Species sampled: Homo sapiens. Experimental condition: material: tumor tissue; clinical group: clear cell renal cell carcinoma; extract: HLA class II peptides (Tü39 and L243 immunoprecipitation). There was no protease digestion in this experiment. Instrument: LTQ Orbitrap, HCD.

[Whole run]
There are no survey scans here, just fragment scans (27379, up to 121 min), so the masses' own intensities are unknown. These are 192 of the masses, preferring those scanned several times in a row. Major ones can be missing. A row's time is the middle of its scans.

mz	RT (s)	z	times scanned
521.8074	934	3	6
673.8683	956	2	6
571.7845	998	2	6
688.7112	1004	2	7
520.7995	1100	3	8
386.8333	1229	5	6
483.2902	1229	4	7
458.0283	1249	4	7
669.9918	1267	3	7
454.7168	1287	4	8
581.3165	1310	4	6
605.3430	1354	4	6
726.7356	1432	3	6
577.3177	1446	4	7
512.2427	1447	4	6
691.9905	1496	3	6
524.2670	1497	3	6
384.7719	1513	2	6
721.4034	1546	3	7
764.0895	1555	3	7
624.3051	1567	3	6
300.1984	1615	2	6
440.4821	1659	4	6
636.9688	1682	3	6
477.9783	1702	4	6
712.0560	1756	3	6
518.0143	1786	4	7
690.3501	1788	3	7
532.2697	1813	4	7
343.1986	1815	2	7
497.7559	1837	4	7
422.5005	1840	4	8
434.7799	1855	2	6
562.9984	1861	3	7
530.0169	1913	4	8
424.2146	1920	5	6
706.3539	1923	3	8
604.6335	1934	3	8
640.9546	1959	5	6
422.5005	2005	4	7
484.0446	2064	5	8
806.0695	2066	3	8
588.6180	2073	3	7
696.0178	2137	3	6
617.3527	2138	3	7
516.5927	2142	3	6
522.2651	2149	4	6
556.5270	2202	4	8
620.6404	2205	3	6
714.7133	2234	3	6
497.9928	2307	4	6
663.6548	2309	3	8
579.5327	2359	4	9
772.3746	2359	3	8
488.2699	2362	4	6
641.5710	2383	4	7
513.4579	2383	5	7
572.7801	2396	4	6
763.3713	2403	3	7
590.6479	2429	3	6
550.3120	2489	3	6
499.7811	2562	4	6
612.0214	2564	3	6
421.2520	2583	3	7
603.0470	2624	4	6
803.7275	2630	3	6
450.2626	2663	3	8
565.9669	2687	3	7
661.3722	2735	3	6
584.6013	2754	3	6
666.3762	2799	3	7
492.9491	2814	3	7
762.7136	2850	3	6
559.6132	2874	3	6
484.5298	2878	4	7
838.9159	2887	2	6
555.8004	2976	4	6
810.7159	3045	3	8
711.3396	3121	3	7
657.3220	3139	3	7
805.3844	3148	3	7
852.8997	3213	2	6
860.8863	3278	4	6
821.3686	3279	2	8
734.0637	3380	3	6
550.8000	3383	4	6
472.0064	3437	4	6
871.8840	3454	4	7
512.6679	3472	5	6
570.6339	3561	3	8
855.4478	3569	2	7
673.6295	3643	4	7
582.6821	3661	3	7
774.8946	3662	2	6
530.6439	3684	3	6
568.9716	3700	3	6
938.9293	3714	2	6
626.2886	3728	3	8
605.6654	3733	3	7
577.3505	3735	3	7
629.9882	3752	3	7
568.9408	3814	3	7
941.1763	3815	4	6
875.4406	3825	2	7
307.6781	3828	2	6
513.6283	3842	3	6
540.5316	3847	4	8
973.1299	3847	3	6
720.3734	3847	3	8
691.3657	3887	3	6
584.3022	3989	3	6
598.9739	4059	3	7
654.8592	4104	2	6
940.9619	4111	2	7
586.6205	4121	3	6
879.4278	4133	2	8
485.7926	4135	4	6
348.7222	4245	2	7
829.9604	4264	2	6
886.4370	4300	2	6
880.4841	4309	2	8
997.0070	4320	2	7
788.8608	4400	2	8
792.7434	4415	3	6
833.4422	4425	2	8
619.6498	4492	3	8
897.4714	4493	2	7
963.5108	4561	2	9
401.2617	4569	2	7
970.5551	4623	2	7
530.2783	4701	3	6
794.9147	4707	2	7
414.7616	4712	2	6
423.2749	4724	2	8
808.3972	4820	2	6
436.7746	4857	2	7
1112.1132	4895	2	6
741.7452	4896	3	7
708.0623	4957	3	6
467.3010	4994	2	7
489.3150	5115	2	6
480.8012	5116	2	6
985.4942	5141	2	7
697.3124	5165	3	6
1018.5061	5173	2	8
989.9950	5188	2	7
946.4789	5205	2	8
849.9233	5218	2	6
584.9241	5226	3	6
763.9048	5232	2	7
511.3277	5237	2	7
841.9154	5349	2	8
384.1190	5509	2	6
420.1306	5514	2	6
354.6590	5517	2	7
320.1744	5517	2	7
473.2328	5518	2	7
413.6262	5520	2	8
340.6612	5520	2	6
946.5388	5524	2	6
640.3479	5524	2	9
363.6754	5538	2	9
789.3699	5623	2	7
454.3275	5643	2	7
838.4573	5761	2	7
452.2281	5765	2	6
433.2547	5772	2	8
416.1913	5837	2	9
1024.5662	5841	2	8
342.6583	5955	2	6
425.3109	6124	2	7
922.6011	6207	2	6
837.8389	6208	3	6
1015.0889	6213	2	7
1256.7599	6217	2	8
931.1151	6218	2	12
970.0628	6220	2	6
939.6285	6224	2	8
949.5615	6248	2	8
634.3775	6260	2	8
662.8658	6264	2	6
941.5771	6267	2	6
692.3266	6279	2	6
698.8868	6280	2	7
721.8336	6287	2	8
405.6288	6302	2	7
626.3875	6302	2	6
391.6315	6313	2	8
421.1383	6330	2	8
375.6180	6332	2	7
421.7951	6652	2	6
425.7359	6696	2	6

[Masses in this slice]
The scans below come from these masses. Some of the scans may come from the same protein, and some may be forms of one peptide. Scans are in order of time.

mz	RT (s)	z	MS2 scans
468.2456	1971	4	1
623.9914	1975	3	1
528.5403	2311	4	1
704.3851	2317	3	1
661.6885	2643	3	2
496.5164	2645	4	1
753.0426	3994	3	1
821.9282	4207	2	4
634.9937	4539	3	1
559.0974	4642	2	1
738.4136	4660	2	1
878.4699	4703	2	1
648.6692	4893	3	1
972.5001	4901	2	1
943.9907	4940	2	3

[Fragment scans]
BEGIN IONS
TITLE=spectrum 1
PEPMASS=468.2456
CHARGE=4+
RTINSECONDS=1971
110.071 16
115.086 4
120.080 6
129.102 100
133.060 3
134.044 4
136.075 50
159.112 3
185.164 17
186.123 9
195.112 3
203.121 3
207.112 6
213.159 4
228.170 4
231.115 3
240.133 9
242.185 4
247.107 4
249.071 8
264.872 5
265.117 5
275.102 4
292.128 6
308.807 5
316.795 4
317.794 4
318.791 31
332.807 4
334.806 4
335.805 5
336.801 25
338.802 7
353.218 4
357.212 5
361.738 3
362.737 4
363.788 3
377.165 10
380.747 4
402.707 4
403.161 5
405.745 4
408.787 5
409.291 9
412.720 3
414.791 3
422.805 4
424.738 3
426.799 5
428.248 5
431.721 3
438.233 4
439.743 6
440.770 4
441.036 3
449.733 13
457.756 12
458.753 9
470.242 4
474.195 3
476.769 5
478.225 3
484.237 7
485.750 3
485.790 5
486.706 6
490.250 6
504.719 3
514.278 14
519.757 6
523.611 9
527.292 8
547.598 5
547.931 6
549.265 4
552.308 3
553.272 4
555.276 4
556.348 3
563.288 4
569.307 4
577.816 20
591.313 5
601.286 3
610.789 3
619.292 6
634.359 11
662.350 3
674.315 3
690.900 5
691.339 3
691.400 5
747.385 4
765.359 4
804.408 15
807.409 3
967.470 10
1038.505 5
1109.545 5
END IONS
Top candidate: IVKEYQAAYGKELKDD - 99%
Peak assignments:
134.044	y1
249.071	y2
377.165	y3
490.250	y4
619.292	y5
747.385	y6
804.408	y7
402.707	y7 2+
967.470	y8
484.237	y8 2+
1038.505	y9
519.757	y9 2+
1109.545	y10
555.276	y10 2+
765.359	y13 2+
553.272	y14 3+
213.159	b2
601.286	y5-H2O
610.789	y11-NH3 2+
185.164	a2
292.128	int(AYG)
357.212	int(VKE)
428.248	int(GKEL)
478.225	int(YGKE)
549.265	int(KEYQ)
136.075	Imm-Y

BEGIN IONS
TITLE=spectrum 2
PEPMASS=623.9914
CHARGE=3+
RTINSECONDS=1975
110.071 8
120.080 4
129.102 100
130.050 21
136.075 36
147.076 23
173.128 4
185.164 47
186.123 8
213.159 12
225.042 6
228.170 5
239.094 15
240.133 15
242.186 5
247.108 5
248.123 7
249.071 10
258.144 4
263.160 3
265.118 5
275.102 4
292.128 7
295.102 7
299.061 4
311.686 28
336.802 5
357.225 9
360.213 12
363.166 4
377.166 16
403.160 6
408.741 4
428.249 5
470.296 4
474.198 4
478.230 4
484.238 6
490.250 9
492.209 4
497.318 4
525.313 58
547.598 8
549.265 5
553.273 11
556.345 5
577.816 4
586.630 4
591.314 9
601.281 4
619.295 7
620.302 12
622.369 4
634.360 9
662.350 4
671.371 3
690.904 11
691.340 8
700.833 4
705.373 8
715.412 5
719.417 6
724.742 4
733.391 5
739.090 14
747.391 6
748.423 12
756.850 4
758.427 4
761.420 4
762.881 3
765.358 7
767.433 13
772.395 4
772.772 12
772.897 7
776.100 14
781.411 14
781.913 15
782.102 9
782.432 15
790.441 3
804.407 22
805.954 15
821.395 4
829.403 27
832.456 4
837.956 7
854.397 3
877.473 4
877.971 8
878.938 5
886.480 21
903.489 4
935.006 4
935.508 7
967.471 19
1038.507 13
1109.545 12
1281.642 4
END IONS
Same neutral mass as scan 1, in a different charge state and at about the same time. Recurring here: that scan's y6, y7, y8, y8 2+, y9, y10, y13 2+ and y14 3+.
Top candidate: IVKEYQAAYGKELKDD - 99%
Peak assignments:
249.071	y2
377.166	y3
490.250	y4
619.295	y5
747.391	y6
804.407	y7
967.471	y8
484.238	y8 2+
1038.507	y9
1109.545	y10
700.833	y12 2+
765.358	y13 2+
829.403	y14 2+
553.273	y14 3+
878.938	y15 2+
213.159	b2
470.296	b4
761.420	b6
832.456	b7
903.489	b8
601.281	y5-H2O
756.850	y13-NH3 2+
185.164	a2
292.128	int(AYG)
363.166	int(YQA)
428.249	int(GKEL)
478.230	int(YGKE)
492.209	int(EYQA)
549.265	int(KEYQ)
136.075	Imm-Y

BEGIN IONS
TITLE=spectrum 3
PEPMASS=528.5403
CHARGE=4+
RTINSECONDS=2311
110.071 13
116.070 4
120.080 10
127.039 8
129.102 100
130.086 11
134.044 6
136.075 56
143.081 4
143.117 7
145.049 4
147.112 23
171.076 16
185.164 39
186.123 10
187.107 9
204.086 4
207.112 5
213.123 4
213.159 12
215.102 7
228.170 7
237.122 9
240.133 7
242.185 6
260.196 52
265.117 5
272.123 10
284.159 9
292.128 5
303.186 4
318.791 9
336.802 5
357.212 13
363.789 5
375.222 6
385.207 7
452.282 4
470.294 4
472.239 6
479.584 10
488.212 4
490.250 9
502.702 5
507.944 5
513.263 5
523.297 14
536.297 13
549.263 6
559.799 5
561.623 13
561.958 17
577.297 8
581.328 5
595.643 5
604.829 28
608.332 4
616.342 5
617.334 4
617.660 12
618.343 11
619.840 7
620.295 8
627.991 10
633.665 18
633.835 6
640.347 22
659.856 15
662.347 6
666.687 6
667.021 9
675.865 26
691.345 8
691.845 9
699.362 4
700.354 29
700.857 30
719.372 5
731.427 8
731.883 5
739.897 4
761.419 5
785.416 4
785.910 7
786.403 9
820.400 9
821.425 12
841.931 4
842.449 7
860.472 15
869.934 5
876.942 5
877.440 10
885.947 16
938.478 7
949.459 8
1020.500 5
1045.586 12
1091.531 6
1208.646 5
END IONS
Against scan 1, this peptide measures about 241.18 Da heavier. Shared peaks include that scan's b2. Shifted by that mass: scan 1's y1 to 375.222 (y3 here), y2 to 490.250 (y4 here), y3 to 618.343 (y5 here), y4 to 731.427 (y6 here), y5 to 860.472 (y7 here).
Top candidate: IVKEYQAAYGKELKDDLK - 99%
Peak assignments:
147.112	y1
260.196	y2
375.222	y3
490.250	y4
618.343	y5
731.427	y6
860.472	y7
1045.586	y9
523.297	y9 2+
1208.646	y10
604.829	y10 2+
640.347	y11 2+
675.865	y12 2+
739.897	y13 2+
821.425	y14 2+
885.947	y15 2+
633.665	y16 3+
666.687	y17 3+
213.159	b2
470.294	b4
761.419	b6
129.102	y1-H2O
130.086	y1-NH3
242.185	y2-H2O
357.212	y3-H2O
472.239	y4-H2O
876.942	y15-H2O 2+
877.440	y15-NH3 2+
452.282	b4-H2O
617.334	b11-H2O 2+
185.164	a2
143.081	int(AA)
186.123	int(GK)
228.170	int(VK)
292.128	int(YQ)
549.263	int(KEYQ)
136.075	Imm-Y
667.021	y17 3+ iso1

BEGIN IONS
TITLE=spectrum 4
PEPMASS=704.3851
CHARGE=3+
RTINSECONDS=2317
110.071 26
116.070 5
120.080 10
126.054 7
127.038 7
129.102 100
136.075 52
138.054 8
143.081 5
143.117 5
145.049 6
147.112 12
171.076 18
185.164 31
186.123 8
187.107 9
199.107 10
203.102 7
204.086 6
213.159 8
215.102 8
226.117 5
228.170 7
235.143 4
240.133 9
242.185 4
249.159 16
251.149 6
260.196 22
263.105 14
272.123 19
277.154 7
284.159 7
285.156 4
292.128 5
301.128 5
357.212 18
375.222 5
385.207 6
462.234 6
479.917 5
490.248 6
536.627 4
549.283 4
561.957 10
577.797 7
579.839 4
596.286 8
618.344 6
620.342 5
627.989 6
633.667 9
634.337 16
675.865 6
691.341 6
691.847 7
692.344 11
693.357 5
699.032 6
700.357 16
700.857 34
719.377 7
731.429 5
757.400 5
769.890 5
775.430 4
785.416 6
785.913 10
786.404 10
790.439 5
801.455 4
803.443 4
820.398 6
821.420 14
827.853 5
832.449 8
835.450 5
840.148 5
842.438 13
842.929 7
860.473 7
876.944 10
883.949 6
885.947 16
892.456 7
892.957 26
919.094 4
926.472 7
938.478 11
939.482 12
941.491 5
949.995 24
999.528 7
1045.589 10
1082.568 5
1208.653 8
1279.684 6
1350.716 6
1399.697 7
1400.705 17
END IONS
Same neutral mass as scan 3, in a different charge state and at about the same time. Shared peaks include scan 3's y6, y7, y9, y10, y12 2+, y14 2+, y15 2+ and y16 3+.
Top candidate: IVKEYQAAYGKELKDDLK - 99%
Peak assignments:
147.112	y1
260.196	y2
375.222	y3
490.248	y4
618.344	y5
731.429	y6
860.473	y7
1045.589	y9
1208.653	y10
1279.684	y11
1350.716	y12
675.865	y12 2+
821.420	y14 2+
885.947	y15 2+
949.995	y16 2+
633.667	y16 3+
999.528	y17 2+
213.159	b2
832.449	b7
926.472	b16 2+
129.102	y1-H2O
242.185	y2-H2O
357.212	y3-H2O
876.944	y15-H2O 2+
941.491	y16-NH3 2+
185.164	a2
292.128	int(AYG)
136.075	Imm-Y

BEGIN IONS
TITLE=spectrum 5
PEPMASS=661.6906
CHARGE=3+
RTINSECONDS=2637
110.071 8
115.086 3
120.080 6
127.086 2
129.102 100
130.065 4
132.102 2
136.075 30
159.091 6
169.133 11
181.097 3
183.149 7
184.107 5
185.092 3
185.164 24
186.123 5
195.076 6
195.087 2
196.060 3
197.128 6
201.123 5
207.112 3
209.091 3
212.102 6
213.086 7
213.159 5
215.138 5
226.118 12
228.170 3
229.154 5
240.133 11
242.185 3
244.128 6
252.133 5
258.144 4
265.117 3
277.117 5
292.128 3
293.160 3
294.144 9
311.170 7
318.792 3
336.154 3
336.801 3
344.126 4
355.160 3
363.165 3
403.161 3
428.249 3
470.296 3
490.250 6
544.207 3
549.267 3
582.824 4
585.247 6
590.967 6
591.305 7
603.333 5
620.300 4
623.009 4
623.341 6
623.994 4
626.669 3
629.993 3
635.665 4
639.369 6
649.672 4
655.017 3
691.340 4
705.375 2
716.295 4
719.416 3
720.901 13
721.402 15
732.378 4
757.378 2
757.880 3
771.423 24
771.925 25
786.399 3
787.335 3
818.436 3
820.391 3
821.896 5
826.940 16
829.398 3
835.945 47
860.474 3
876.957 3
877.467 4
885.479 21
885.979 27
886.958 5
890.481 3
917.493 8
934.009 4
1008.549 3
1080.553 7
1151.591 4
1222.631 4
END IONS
Against scan 1, this peptide measures about 113.10 Da heavier. Recurring here: scan 1's b2. Moved by the same mass: that scan's y3 to 490.250 (y4 here), y4 to 603.333 (y5 here), y5 to 732.378 (y6 here), y6 to 860.474 (y7 here), y7 to 917.493 (y8 here).
Top candidate: IVKEYQAAYGKELKDDL - 90%
Peak assignments:
132.102	y1
490.250	y4
603.333	y5
732.378	y6
860.474	y7
917.493	y8
1080.553	y9
1151.591	y10
1222.631	y11
757.378	y13 2+
821.896	y14 2+
590.967	y15 3+
623.994	y16 3+
213.159	b2
470.296	b4
885.479	b8-H2O
185.164	a2
136.075	Imm-Y
591.305	y15 3+ iso1
757.880	y13 2+ iso1

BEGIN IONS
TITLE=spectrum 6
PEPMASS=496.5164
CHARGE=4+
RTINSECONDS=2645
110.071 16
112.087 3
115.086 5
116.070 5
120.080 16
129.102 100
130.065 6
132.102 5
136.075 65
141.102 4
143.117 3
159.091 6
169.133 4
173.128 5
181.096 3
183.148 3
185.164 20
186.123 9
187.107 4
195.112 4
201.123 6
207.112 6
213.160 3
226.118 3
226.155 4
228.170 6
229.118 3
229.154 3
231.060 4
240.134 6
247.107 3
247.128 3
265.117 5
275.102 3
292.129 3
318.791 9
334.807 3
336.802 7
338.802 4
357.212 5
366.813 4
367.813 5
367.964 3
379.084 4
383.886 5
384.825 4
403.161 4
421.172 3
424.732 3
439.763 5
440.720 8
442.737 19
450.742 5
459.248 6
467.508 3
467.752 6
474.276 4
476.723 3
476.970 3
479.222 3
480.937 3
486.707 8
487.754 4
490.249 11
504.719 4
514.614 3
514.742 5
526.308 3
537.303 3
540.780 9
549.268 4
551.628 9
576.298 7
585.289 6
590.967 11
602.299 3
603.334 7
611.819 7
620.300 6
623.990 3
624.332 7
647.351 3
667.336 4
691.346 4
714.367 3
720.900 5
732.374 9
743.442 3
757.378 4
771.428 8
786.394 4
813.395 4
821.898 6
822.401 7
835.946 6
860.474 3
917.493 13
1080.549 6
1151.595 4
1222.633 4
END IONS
The same neutral mass as scan 5, at another charge and at about the same time. The peaks in common include that scan's y8, y9, y10, y11, y13 2+, y14 2+, y15 3+ and y16 3+.
Top candidate: IVKEYQAAYGKELKDDL - 99%
Peak assignments:
132.102	y1
247.128	y2
490.249	y4
603.334	y5
732.374	y6
860.474	y7
917.493	y8
459.248	y8 2+
1080.549	y9
540.780	y9 2+
1151.595	y10
576.298	y10 2+
1222.633	y11
611.819	y11 2+
757.378	y13 2+
821.898	y14 2+
590.967	y15 3+
623.990	y16 3+
213.160	b2
229.118	y2-H2O
714.367	y6-H2O
450.742	y8-NH3 2+
667.336	y12-NH3 2+
813.395	y14-NH3 2+
185.164	a2
292.129	int(AYG)
357.212	int(VKE)
403.161	int(EYQ-H2O)
421.172	int(EYQ)
549.268	int(KEYQ)
136.075	Imm-Y
822.401	y14 2+ iso1

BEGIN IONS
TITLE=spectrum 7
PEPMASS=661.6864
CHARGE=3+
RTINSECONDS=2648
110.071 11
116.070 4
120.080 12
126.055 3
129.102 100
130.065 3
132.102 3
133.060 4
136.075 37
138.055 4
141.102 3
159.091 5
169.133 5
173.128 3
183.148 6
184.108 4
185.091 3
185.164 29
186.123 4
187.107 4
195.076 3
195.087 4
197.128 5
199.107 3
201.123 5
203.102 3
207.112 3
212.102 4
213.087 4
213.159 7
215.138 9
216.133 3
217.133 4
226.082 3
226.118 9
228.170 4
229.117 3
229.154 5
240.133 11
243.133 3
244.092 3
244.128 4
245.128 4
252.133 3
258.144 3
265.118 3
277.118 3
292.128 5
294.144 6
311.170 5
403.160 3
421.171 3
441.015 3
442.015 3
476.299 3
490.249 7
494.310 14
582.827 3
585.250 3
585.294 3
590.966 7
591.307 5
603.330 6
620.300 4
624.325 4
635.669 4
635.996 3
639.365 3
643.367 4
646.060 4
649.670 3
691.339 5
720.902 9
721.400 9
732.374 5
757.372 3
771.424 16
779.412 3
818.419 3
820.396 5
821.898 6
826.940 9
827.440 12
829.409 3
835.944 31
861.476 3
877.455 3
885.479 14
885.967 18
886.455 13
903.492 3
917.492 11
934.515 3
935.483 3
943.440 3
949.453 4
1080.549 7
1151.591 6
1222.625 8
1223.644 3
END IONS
The same neutral mass as scan 6, at another charge and at about the same time. Recurring here: that scan's y6, y8, y9, y10, y11, y13 2+, y14 2+ and y15 3+.
Top candidate: IVKEYQAAYGKELKDDL - 99%
Peak assignments:
132.102	y1
490.249	y4
603.330	y5
732.374	y6
917.492	y8
1080.549	y9
1151.591	y10
1222.625	y11
757.372	y13 2+
821.898	y14 2+
590.966	y15 3+
935.483	y16 2+
213.159	b2
903.492	b8
229.117	y2-H2O
885.479	b8-H2O
886.455	b8-NH3
185.164	a2
292.128	int(AYG)
403.160	int(EYQ-H2O)
421.171	int(EYQ)
136.075	Imm-Y

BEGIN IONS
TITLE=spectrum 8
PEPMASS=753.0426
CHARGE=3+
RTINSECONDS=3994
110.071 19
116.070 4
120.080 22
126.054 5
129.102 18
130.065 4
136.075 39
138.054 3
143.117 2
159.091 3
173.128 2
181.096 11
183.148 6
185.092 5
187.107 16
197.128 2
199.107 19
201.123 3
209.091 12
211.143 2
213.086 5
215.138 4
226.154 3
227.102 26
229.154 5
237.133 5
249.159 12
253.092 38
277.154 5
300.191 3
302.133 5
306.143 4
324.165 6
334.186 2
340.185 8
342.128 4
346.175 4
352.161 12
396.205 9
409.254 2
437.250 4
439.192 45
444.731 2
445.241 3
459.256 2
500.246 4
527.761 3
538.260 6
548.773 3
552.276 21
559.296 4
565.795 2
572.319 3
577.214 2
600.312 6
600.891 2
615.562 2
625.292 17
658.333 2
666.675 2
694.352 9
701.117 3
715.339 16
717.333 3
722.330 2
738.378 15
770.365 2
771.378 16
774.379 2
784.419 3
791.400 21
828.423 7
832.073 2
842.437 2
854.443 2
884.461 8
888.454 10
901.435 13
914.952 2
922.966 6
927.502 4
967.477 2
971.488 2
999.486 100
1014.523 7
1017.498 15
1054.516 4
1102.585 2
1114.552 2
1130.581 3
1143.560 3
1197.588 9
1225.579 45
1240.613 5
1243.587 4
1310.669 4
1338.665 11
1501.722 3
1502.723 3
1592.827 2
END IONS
Top candidate: EPPPRPDLDPELYLSVHDPA - 99%
Peak assignments:
187.107	y2
302.133	y3
439.192	y4
538.260	y5
625.292	y6
738.378	y7
901.435	y8
1014.523	y9
1143.560	y10
1240.613	y11
967.477	y17 2+
227.102	b2
1017.498	b9
1114.552	b10
1243.587	b11
209.091	b2-H2O
306.143	b3-H2O
559.296	b5-H2O
771.378	b7-H2O
884.461	b8-H2O
999.486	b9-H2O
500.246	b9-H2O 2+
548.773	b10-H2O 2+
1225.579	b11-H2O
1338.665	b12-H2O
1501.722	b13-H2O
1502.723	b13-NH3
199.107	a2
173.128	int(LS-CO)
185.092	int(PD-CO)
201.123	int(LS)
213.086	int(PD)
237.133	int(VH)
249.159	int(LY-CO)
253.092	int(HD)
277.154	int(LY)
300.191	int(LSV)
324.165	int(SVH)
340.185	int(PEL)
342.128	int(DPE)
352.161	int(VHD)
437.250	int(LSVH)
694.352	int(PRPDLD)
110.071	Imm-H
136.075	Imm-Y

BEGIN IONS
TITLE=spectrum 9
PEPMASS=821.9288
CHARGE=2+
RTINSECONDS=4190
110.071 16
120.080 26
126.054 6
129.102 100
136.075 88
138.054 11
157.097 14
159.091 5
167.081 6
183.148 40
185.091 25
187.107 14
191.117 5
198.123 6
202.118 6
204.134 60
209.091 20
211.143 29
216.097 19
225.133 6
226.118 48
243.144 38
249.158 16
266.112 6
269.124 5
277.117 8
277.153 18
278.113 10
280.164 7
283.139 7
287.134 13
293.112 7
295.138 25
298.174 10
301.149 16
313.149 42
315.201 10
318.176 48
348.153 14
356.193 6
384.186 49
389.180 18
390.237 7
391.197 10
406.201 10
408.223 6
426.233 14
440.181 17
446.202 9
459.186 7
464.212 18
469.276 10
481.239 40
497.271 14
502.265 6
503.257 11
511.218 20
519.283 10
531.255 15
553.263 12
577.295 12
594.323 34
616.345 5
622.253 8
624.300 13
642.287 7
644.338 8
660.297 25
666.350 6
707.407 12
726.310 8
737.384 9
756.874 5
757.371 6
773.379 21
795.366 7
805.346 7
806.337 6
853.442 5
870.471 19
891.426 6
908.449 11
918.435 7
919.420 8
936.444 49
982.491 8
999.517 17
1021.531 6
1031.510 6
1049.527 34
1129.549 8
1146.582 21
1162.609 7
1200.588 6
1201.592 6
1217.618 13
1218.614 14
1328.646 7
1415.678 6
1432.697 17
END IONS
Top candidate: LPSQAFEYILYNKG - 90%; else PLSQAFEYILYNKG - 5%
The peaks leave doubt about the order of one residue pair.
Peak assignments under the best match:
204.134	y2
318.176	y3
481.239	y4
594.323	y5
707.407	y6
870.471	y7
999.517	y8
1146.582	y9
1217.618	y10
1432.697	y12
211.143	b2
298.174	b3
426.233	b4
497.271	b5
644.338	b6
773.379	b7
936.444	b8
1049.527	b9
1162.609	b10
187.107	y2-NH3
301.149	y3-NH3
464.212	y4-NH3
577.295	y5-NH3
853.442	y7-NH3
982.491	y8-NH3
1129.549	y9-NH3
1200.588	y10-NH3
1328.646	y11-NH3
1415.678	y12-NH3
756.874	y13-NH3 2+
280.164	b3-H2O
408.223	b4-H2O
918.435	b8-H2O
919.420	b8-NH3
1031.510	b9-H2O
183.148	a2
469.276	a5
616.345	a6
908.449	a8
1021.531	a9
157.097	int(PS-CO)
167.081	int(PS-H2O)
185.091	int(PS)
216.097	int(SQ)
243.144	int(NK)
249.158	int(YI-CO)
269.124	int(SQA-H2O)
277.117	int(FE)
277.153	int(YI)
278.113	int(YN)
287.134	int(SQA)
293.112	int(EY)
295.138	int(PSQ-H2O)
313.149	int(PSQ)
348.153	int(AFE)
384.186	int(PSQA)
390.237	int(YIL)
391.197	int(LYN)
440.181	int(FEY)
511.218	int(AFEY)
519.283	int(EYIL)
531.255	int(PSQAF)
553.263	int(FEYI)
660.297	int(PSQAFE)
120.080	Imm-F
136.075	Imm-Y
757.371	y13-NH3 2+ iso1
1201.592	y10-NH3 iso1
1218.614	y10 iso1

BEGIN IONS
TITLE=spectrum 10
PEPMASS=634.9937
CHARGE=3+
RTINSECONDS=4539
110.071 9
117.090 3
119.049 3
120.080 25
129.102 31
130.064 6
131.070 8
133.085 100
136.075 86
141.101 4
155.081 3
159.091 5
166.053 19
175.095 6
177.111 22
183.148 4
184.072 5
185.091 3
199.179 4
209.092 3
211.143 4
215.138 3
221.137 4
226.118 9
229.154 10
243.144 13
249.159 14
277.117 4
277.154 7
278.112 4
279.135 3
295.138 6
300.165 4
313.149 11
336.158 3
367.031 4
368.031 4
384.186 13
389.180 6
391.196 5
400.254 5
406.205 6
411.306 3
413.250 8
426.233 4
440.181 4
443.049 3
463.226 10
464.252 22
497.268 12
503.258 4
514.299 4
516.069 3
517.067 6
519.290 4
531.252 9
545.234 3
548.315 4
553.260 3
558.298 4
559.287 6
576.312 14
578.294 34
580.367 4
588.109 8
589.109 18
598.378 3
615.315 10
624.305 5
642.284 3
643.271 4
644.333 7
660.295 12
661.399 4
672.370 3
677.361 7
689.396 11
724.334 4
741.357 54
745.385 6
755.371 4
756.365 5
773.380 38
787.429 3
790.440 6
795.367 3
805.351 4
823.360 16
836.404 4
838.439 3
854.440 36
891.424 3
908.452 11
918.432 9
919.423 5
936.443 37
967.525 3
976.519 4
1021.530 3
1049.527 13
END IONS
Compared with scan 9, this peptide measures about 260.12 Da heavier. Recurring here: that scan's b2, b4, b5, b6, b7, b8 and b9. Moved by the same mass: scan 9's y2 to 464.252 (y4 here), y3 to 578.294 (y5 here), y4 to 741.357 (y6 here), y5 to 854.440 (y7 here), y6 to 967.525 (y8 here).
Top candidate: LPSQAFEYILYNKGIM[+15.9949] - 99%
Peak assignments:
166.053	y1
279.135	y2
336.158	y3
464.252	y4
578.294	y5
741.357	y6
854.440	y7
967.525	y8
211.143	b2
426.233	b4
497.268	b5
644.333	b6
773.380	b7
936.443	b8
1049.527	b9
215.138	y2-CH4SO
400.254	y4-CH4SO
514.299	y5-CH4SO
677.361	y6-CH4SO
724.334	y6-NH3
790.440	y7-CH4SO
755.371	b7-H2O
918.432	b8-H2O
919.423	b8-NH3
183.148	a2
745.385	a7
908.452	a8
1021.530	a9
185.091	int(PS)
243.144	int(NK)
249.159	int(YI-CO)
277.117	int(FE)
277.154	int(YI)
278.112	int(YN)
295.138	int(PSQ-H2O)
300.165	int(NKG)
313.149	int(PSQ)
384.186	int(PSQA)
391.196	int(LYN)
406.205	int(YNK)
413.250	int(NKGI)
440.181	int(FEY)
463.226	int(YNKG)
519.290	int(LYNK)
531.252	int(PSQAF)
553.260	int(FEYI)
660.295	int(PSQAFE)
120.080	Imm-F
136.075	Imm-Y

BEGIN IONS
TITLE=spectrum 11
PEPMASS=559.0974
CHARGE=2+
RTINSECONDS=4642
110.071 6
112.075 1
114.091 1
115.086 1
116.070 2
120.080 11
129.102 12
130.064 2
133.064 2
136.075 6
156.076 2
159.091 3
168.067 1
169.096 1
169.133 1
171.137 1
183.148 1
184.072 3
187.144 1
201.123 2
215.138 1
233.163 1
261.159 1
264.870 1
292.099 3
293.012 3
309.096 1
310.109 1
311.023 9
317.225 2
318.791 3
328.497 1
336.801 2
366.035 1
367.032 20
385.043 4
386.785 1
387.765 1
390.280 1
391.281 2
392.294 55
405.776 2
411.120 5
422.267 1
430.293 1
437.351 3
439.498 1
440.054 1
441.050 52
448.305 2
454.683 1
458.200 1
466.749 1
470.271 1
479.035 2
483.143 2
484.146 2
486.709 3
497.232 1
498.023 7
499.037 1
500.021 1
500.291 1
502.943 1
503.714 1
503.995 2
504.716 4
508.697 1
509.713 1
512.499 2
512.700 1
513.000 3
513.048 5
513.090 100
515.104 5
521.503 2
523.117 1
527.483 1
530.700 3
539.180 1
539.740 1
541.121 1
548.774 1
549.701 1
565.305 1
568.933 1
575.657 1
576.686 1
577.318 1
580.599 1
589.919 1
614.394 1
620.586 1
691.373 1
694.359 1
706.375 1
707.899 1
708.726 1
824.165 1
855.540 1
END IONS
Top candidate: no confident match

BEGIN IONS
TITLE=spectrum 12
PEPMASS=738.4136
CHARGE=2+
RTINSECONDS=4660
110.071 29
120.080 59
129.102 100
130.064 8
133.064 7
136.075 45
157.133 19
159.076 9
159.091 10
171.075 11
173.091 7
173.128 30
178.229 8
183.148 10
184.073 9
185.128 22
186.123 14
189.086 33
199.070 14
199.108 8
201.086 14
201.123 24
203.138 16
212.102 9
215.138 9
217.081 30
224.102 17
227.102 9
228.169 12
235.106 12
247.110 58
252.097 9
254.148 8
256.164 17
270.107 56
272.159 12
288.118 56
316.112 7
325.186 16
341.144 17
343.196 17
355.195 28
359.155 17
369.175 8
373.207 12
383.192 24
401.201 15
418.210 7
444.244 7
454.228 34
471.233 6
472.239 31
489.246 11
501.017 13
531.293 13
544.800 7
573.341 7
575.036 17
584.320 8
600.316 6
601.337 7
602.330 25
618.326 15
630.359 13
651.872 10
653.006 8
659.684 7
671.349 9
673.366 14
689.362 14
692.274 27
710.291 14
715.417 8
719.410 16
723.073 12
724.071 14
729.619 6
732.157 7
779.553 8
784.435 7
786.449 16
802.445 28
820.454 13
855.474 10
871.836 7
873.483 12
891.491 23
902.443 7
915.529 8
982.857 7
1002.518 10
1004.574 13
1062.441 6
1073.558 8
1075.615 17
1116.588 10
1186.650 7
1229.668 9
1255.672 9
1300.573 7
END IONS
Top candidate: ESAIAIATGKMLSLA - 99%
Peak assignments:
203.138	y2
719.410	y7
820.454	y8
891.491	y9
1004.574	y10
1075.615	y11
217.081	b2
288.118	b3
401.201	b4
472.239	b5
1073.558	b11
1186.650	b12
185.128	y2-H2O
272.159	y3-H2O
802.445	y8-H2O
873.483	y9-H2O
199.070	b2-H2O
270.107	b3-H2O
383.192	b4-H2O
454.228	b5-H2O
1255.672	b13-H2O
189.086	a2
373.207	a4
444.244	a5
256.164	int(AIA)
343.196	int(SAIA)
418.210	int(TGKM)

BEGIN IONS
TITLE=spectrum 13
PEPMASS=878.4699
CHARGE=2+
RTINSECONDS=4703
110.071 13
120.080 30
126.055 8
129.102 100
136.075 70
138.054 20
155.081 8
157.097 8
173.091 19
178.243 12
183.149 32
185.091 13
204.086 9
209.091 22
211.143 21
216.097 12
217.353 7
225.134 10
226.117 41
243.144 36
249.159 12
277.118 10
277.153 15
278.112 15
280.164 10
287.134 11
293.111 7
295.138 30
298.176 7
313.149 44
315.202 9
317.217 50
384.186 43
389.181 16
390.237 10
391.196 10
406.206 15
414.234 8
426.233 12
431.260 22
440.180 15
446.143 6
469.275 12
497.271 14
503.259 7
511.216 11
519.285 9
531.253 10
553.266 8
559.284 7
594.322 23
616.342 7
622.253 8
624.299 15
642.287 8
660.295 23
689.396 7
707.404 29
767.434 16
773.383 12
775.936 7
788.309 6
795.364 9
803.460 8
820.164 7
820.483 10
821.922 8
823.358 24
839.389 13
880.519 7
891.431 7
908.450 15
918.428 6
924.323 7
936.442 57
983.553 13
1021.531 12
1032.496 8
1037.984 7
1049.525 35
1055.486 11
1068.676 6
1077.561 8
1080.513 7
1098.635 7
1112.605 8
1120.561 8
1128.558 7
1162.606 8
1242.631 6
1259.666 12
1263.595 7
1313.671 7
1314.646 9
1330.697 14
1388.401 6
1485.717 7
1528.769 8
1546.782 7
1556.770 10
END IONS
Compared with scan 9, the neutral mass is about 113.08 Da heavier. Recurring here: that scan's b2, b3, b4, b5, b7, b8, b9 and b10. Moved by the same mass: that scan's y2 to 317.217 (y3 here), y3 to 431.260 (y4 here), y4 to 594.322 (y5 here), y5 to 707.404 (y6 here), y6 to 820.483 (y7 here).
Top candidate: LPSQAFEYILYNKGI - 99%
Peak assignments:
317.217	y3
431.260	y4
594.322	y5
707.404	y6
820.483	y7
983.553	y8
1112.605	y9
1259.666	y10
1330.697	y11
821.922	y14 2+
211.143	b2
298.176	b3
426.233	b4
497.271	b5
773.383	b7
936.442	b8
1049.525	b9
1162.606	b10
414.234	y4-NH3
803.460	y7-NH3
1242.631	y10-NH3
1313.671	y11-NH3
1528.769	y13-NH3
280.164	b3-H2O
918.428	b8-H2O
1032.496	b9-NH3
183.149	a2
469.275	a5
908.450	a8
1021.531	a9
287.134	int(SQA)
295.138	int(PSQ-H2O)
313.149	int(PSQ)
384.186	int(PSQA)
390.237	int(YIL)
391.196	int(LYN)
406.206	int(YNK)
440.180	int(FEY)
511.216	int(AFEY)
531.253	int(PSQAF)
553.266	int(FEYI)
660.295	int(PSQAFE)
120.080	Imm-F
136.075	Imm-Y

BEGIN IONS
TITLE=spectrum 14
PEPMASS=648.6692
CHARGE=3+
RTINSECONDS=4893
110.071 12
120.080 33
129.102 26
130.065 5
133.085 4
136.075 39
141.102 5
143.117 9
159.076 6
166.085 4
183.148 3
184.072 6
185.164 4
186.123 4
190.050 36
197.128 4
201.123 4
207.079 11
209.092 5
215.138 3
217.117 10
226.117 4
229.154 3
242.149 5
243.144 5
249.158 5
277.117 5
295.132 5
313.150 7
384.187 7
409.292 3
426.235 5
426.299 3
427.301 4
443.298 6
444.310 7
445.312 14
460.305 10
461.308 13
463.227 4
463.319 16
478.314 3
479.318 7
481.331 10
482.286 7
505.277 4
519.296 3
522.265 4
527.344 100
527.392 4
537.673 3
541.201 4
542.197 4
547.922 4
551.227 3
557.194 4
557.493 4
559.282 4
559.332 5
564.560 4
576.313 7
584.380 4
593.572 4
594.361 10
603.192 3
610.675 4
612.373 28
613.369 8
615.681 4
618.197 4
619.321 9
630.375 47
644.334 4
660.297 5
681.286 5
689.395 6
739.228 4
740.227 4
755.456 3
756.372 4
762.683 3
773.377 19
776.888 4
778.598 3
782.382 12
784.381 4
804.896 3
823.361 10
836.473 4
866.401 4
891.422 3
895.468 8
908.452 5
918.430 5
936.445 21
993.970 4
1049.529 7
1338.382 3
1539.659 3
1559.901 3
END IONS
Compared with scan 13, this peptide measures about 188.06 Da heavier. The peaks in common include scan 13's b4, b7, b8 and b9. Moved by the same mass: scan 13's y3 to 505.277 (y5 here), y4 to 619.321 (y6 here), y5 to 782.382 (y7 here), y6 to 895.468 (y8 here).
Top candidate: LPSQAFEYILYNKGIMG - 98%
Peak assignments:
207.079	y2
505.277	y5
619.321	y6
782.382	y7
895.468	y8
426.235	b4
644.334	b6
773.377	b7
936.445	b8
1049.529	b9
918.430	b8-H2O
183.148	a2
908.452	a8
313.150	int(PSQ)
384.187	int(PSQA)
463.227	int(YNKG)
660.297	int(PSQAFE)
120.080	Imm-F
136.075	Imm-Y

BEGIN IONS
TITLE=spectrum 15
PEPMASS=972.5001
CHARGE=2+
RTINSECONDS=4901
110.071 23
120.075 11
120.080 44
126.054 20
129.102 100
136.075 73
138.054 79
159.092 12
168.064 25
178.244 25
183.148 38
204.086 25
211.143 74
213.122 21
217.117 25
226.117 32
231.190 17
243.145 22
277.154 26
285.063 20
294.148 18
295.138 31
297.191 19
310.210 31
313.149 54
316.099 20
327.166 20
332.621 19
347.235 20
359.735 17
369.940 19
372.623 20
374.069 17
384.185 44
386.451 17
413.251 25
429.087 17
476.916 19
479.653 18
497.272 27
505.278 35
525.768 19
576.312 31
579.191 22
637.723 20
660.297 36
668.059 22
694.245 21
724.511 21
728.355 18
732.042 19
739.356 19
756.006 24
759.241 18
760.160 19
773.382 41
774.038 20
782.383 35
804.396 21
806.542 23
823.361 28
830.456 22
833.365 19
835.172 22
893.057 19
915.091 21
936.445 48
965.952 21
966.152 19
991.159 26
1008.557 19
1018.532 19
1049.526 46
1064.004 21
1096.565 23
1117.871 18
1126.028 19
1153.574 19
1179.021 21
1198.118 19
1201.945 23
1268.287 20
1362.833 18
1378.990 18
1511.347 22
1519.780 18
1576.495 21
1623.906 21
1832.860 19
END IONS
The same neutral mass as scan 14, at another charge and at about the same time. The peaks in common include that scan's b7, b8, b9, y5 and y7.
Top candidate: LPSQAFEYILYNKGIMG - 90%
Peak assignments:
505.278	y5
782.383	y7
1008.557	y9
211.143	b2
497.272	b5
773.382	b7
936.445	b8
1049.526	b9
183.148	a2
295.138	int(PSQ-H2O)
313.149	int(PSQ)
384.185	int(PSQA)
413.251	int(NKGI)
660.297	int(PSQAFE)
120.080	Imm-F
136.075	Imm-Y

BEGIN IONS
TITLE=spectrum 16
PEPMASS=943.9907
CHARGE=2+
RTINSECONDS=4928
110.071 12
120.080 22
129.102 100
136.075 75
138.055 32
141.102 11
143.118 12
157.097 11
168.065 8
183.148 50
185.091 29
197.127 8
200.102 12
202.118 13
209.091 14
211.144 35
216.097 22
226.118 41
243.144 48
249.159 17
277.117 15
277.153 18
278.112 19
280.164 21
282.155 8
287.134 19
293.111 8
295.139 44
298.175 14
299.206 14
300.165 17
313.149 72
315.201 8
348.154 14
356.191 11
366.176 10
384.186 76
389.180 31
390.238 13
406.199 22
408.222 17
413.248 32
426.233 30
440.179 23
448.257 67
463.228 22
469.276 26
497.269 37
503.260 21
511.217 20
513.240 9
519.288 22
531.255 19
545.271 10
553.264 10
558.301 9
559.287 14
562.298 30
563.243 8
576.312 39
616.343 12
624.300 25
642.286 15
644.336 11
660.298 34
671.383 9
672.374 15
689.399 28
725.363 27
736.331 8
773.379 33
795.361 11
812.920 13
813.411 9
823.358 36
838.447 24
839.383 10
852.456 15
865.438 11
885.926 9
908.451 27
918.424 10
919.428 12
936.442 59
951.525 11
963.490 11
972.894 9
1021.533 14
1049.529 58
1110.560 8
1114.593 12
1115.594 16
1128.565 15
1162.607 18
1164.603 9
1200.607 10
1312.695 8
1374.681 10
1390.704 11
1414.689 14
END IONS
Relative to scan 10, this peptide measures about 15.99 Da lighter. The peaks in common include that scan's b2, b4, b5, b6, b7, b8 and b9. Moved by the same mass: scan 10's y4 to 448.257, y5 to 562.298, y6 to 725.363, y7 to 838.447, y8 to 951.525.
Top candidate: LPSQAFEYILYNKGIM - 98%
Peak assignments:
448.257	y4
562.298	y5
725.363	y6
838.447	y7
951.525	y8
1114.593	y9
1390.704	y11
211.144	b2
298.175	b3
426.233	b4
497.269	b5
644.336	b6
773.379	b7
936.442	b8
1049.529	b9
1162.607	b10
812.920	b14 2+
545.271	y5-NH3
280.164	b3-H2O
408.222	b4-H2O
918.424	b8-H2O
183.148	a2
469.276	a5
616.343	a6
908.451	a8
1021.533	a9
287.134	int(SQA)
295.139	int(PSQ-H2O)
299.206	int(KGI)
300.165	int(NKG)
313.149	int(PSQ)
348.154	int(AFE)
384.186	int(PSQA)
390.238	int(YIL)
406.199	int(EYI)
413.248	int(NKGI)
440.179	int(FEY)
463.228	int(YNKG)
511.217	int(AFEY)
519.288	int(LYNK)
531.255	int(PSQAF)
553.264	int(FEYI)
660.298	int(PSQAFE)
120.080	Imm-F
136.075	Imm-Y
919.428	b8-H2O iso1
1115.594	y9 iso1

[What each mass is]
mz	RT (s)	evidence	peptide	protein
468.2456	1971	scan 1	IVKEYQAAYGKELKDD	ANXA3
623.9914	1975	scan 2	IVKEYQAAYGKELKDD	ANXA3
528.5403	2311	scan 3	IVKEYQAAYGKELKDDLK	ANXA3
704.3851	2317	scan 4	IVKEYQAAYGKELKDDLK	ANXA3
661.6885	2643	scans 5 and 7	IVKEYQAAYGKELKDDL	ANXA3
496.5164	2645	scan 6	IVKEYQAAYGKELKDDL	ANXA3
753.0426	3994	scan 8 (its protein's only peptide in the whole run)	EPPPRPDLDPELYLSVHDPA	TAPBP (rests on one peptide)
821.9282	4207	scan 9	LPSQAFEYILYNKG	CTSH
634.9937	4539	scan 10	LPSQAFEYILYNKGIM[+15.9949]	CTSH
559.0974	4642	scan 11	unknown	-
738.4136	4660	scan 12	ESAIAIATGKMLSLA	CTSH
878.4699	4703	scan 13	LPSQAFEYILYNKGI	CTSH
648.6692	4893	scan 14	LPSQAFEYILYNKGIMG	CTSH
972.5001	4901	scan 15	LPSQAFEYILYNKGIMG	CTSH
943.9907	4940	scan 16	LPSQAFEYILYNKGIM	CTSH

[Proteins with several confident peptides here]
- Scans 1, 2, 3, 4, 5, 6 and 7: 3 peptides of Annexin A3 (ANXA3, P12429). These scans cover residues 56-73 of its 323 residues.
- Scans 9, 10, 12, 13, 14, 15 and 16: 5 peptides of Pro-cathepsin H (CTSH, P09668). These scans cover residues 151-165 and 185-201 of its 335 residues.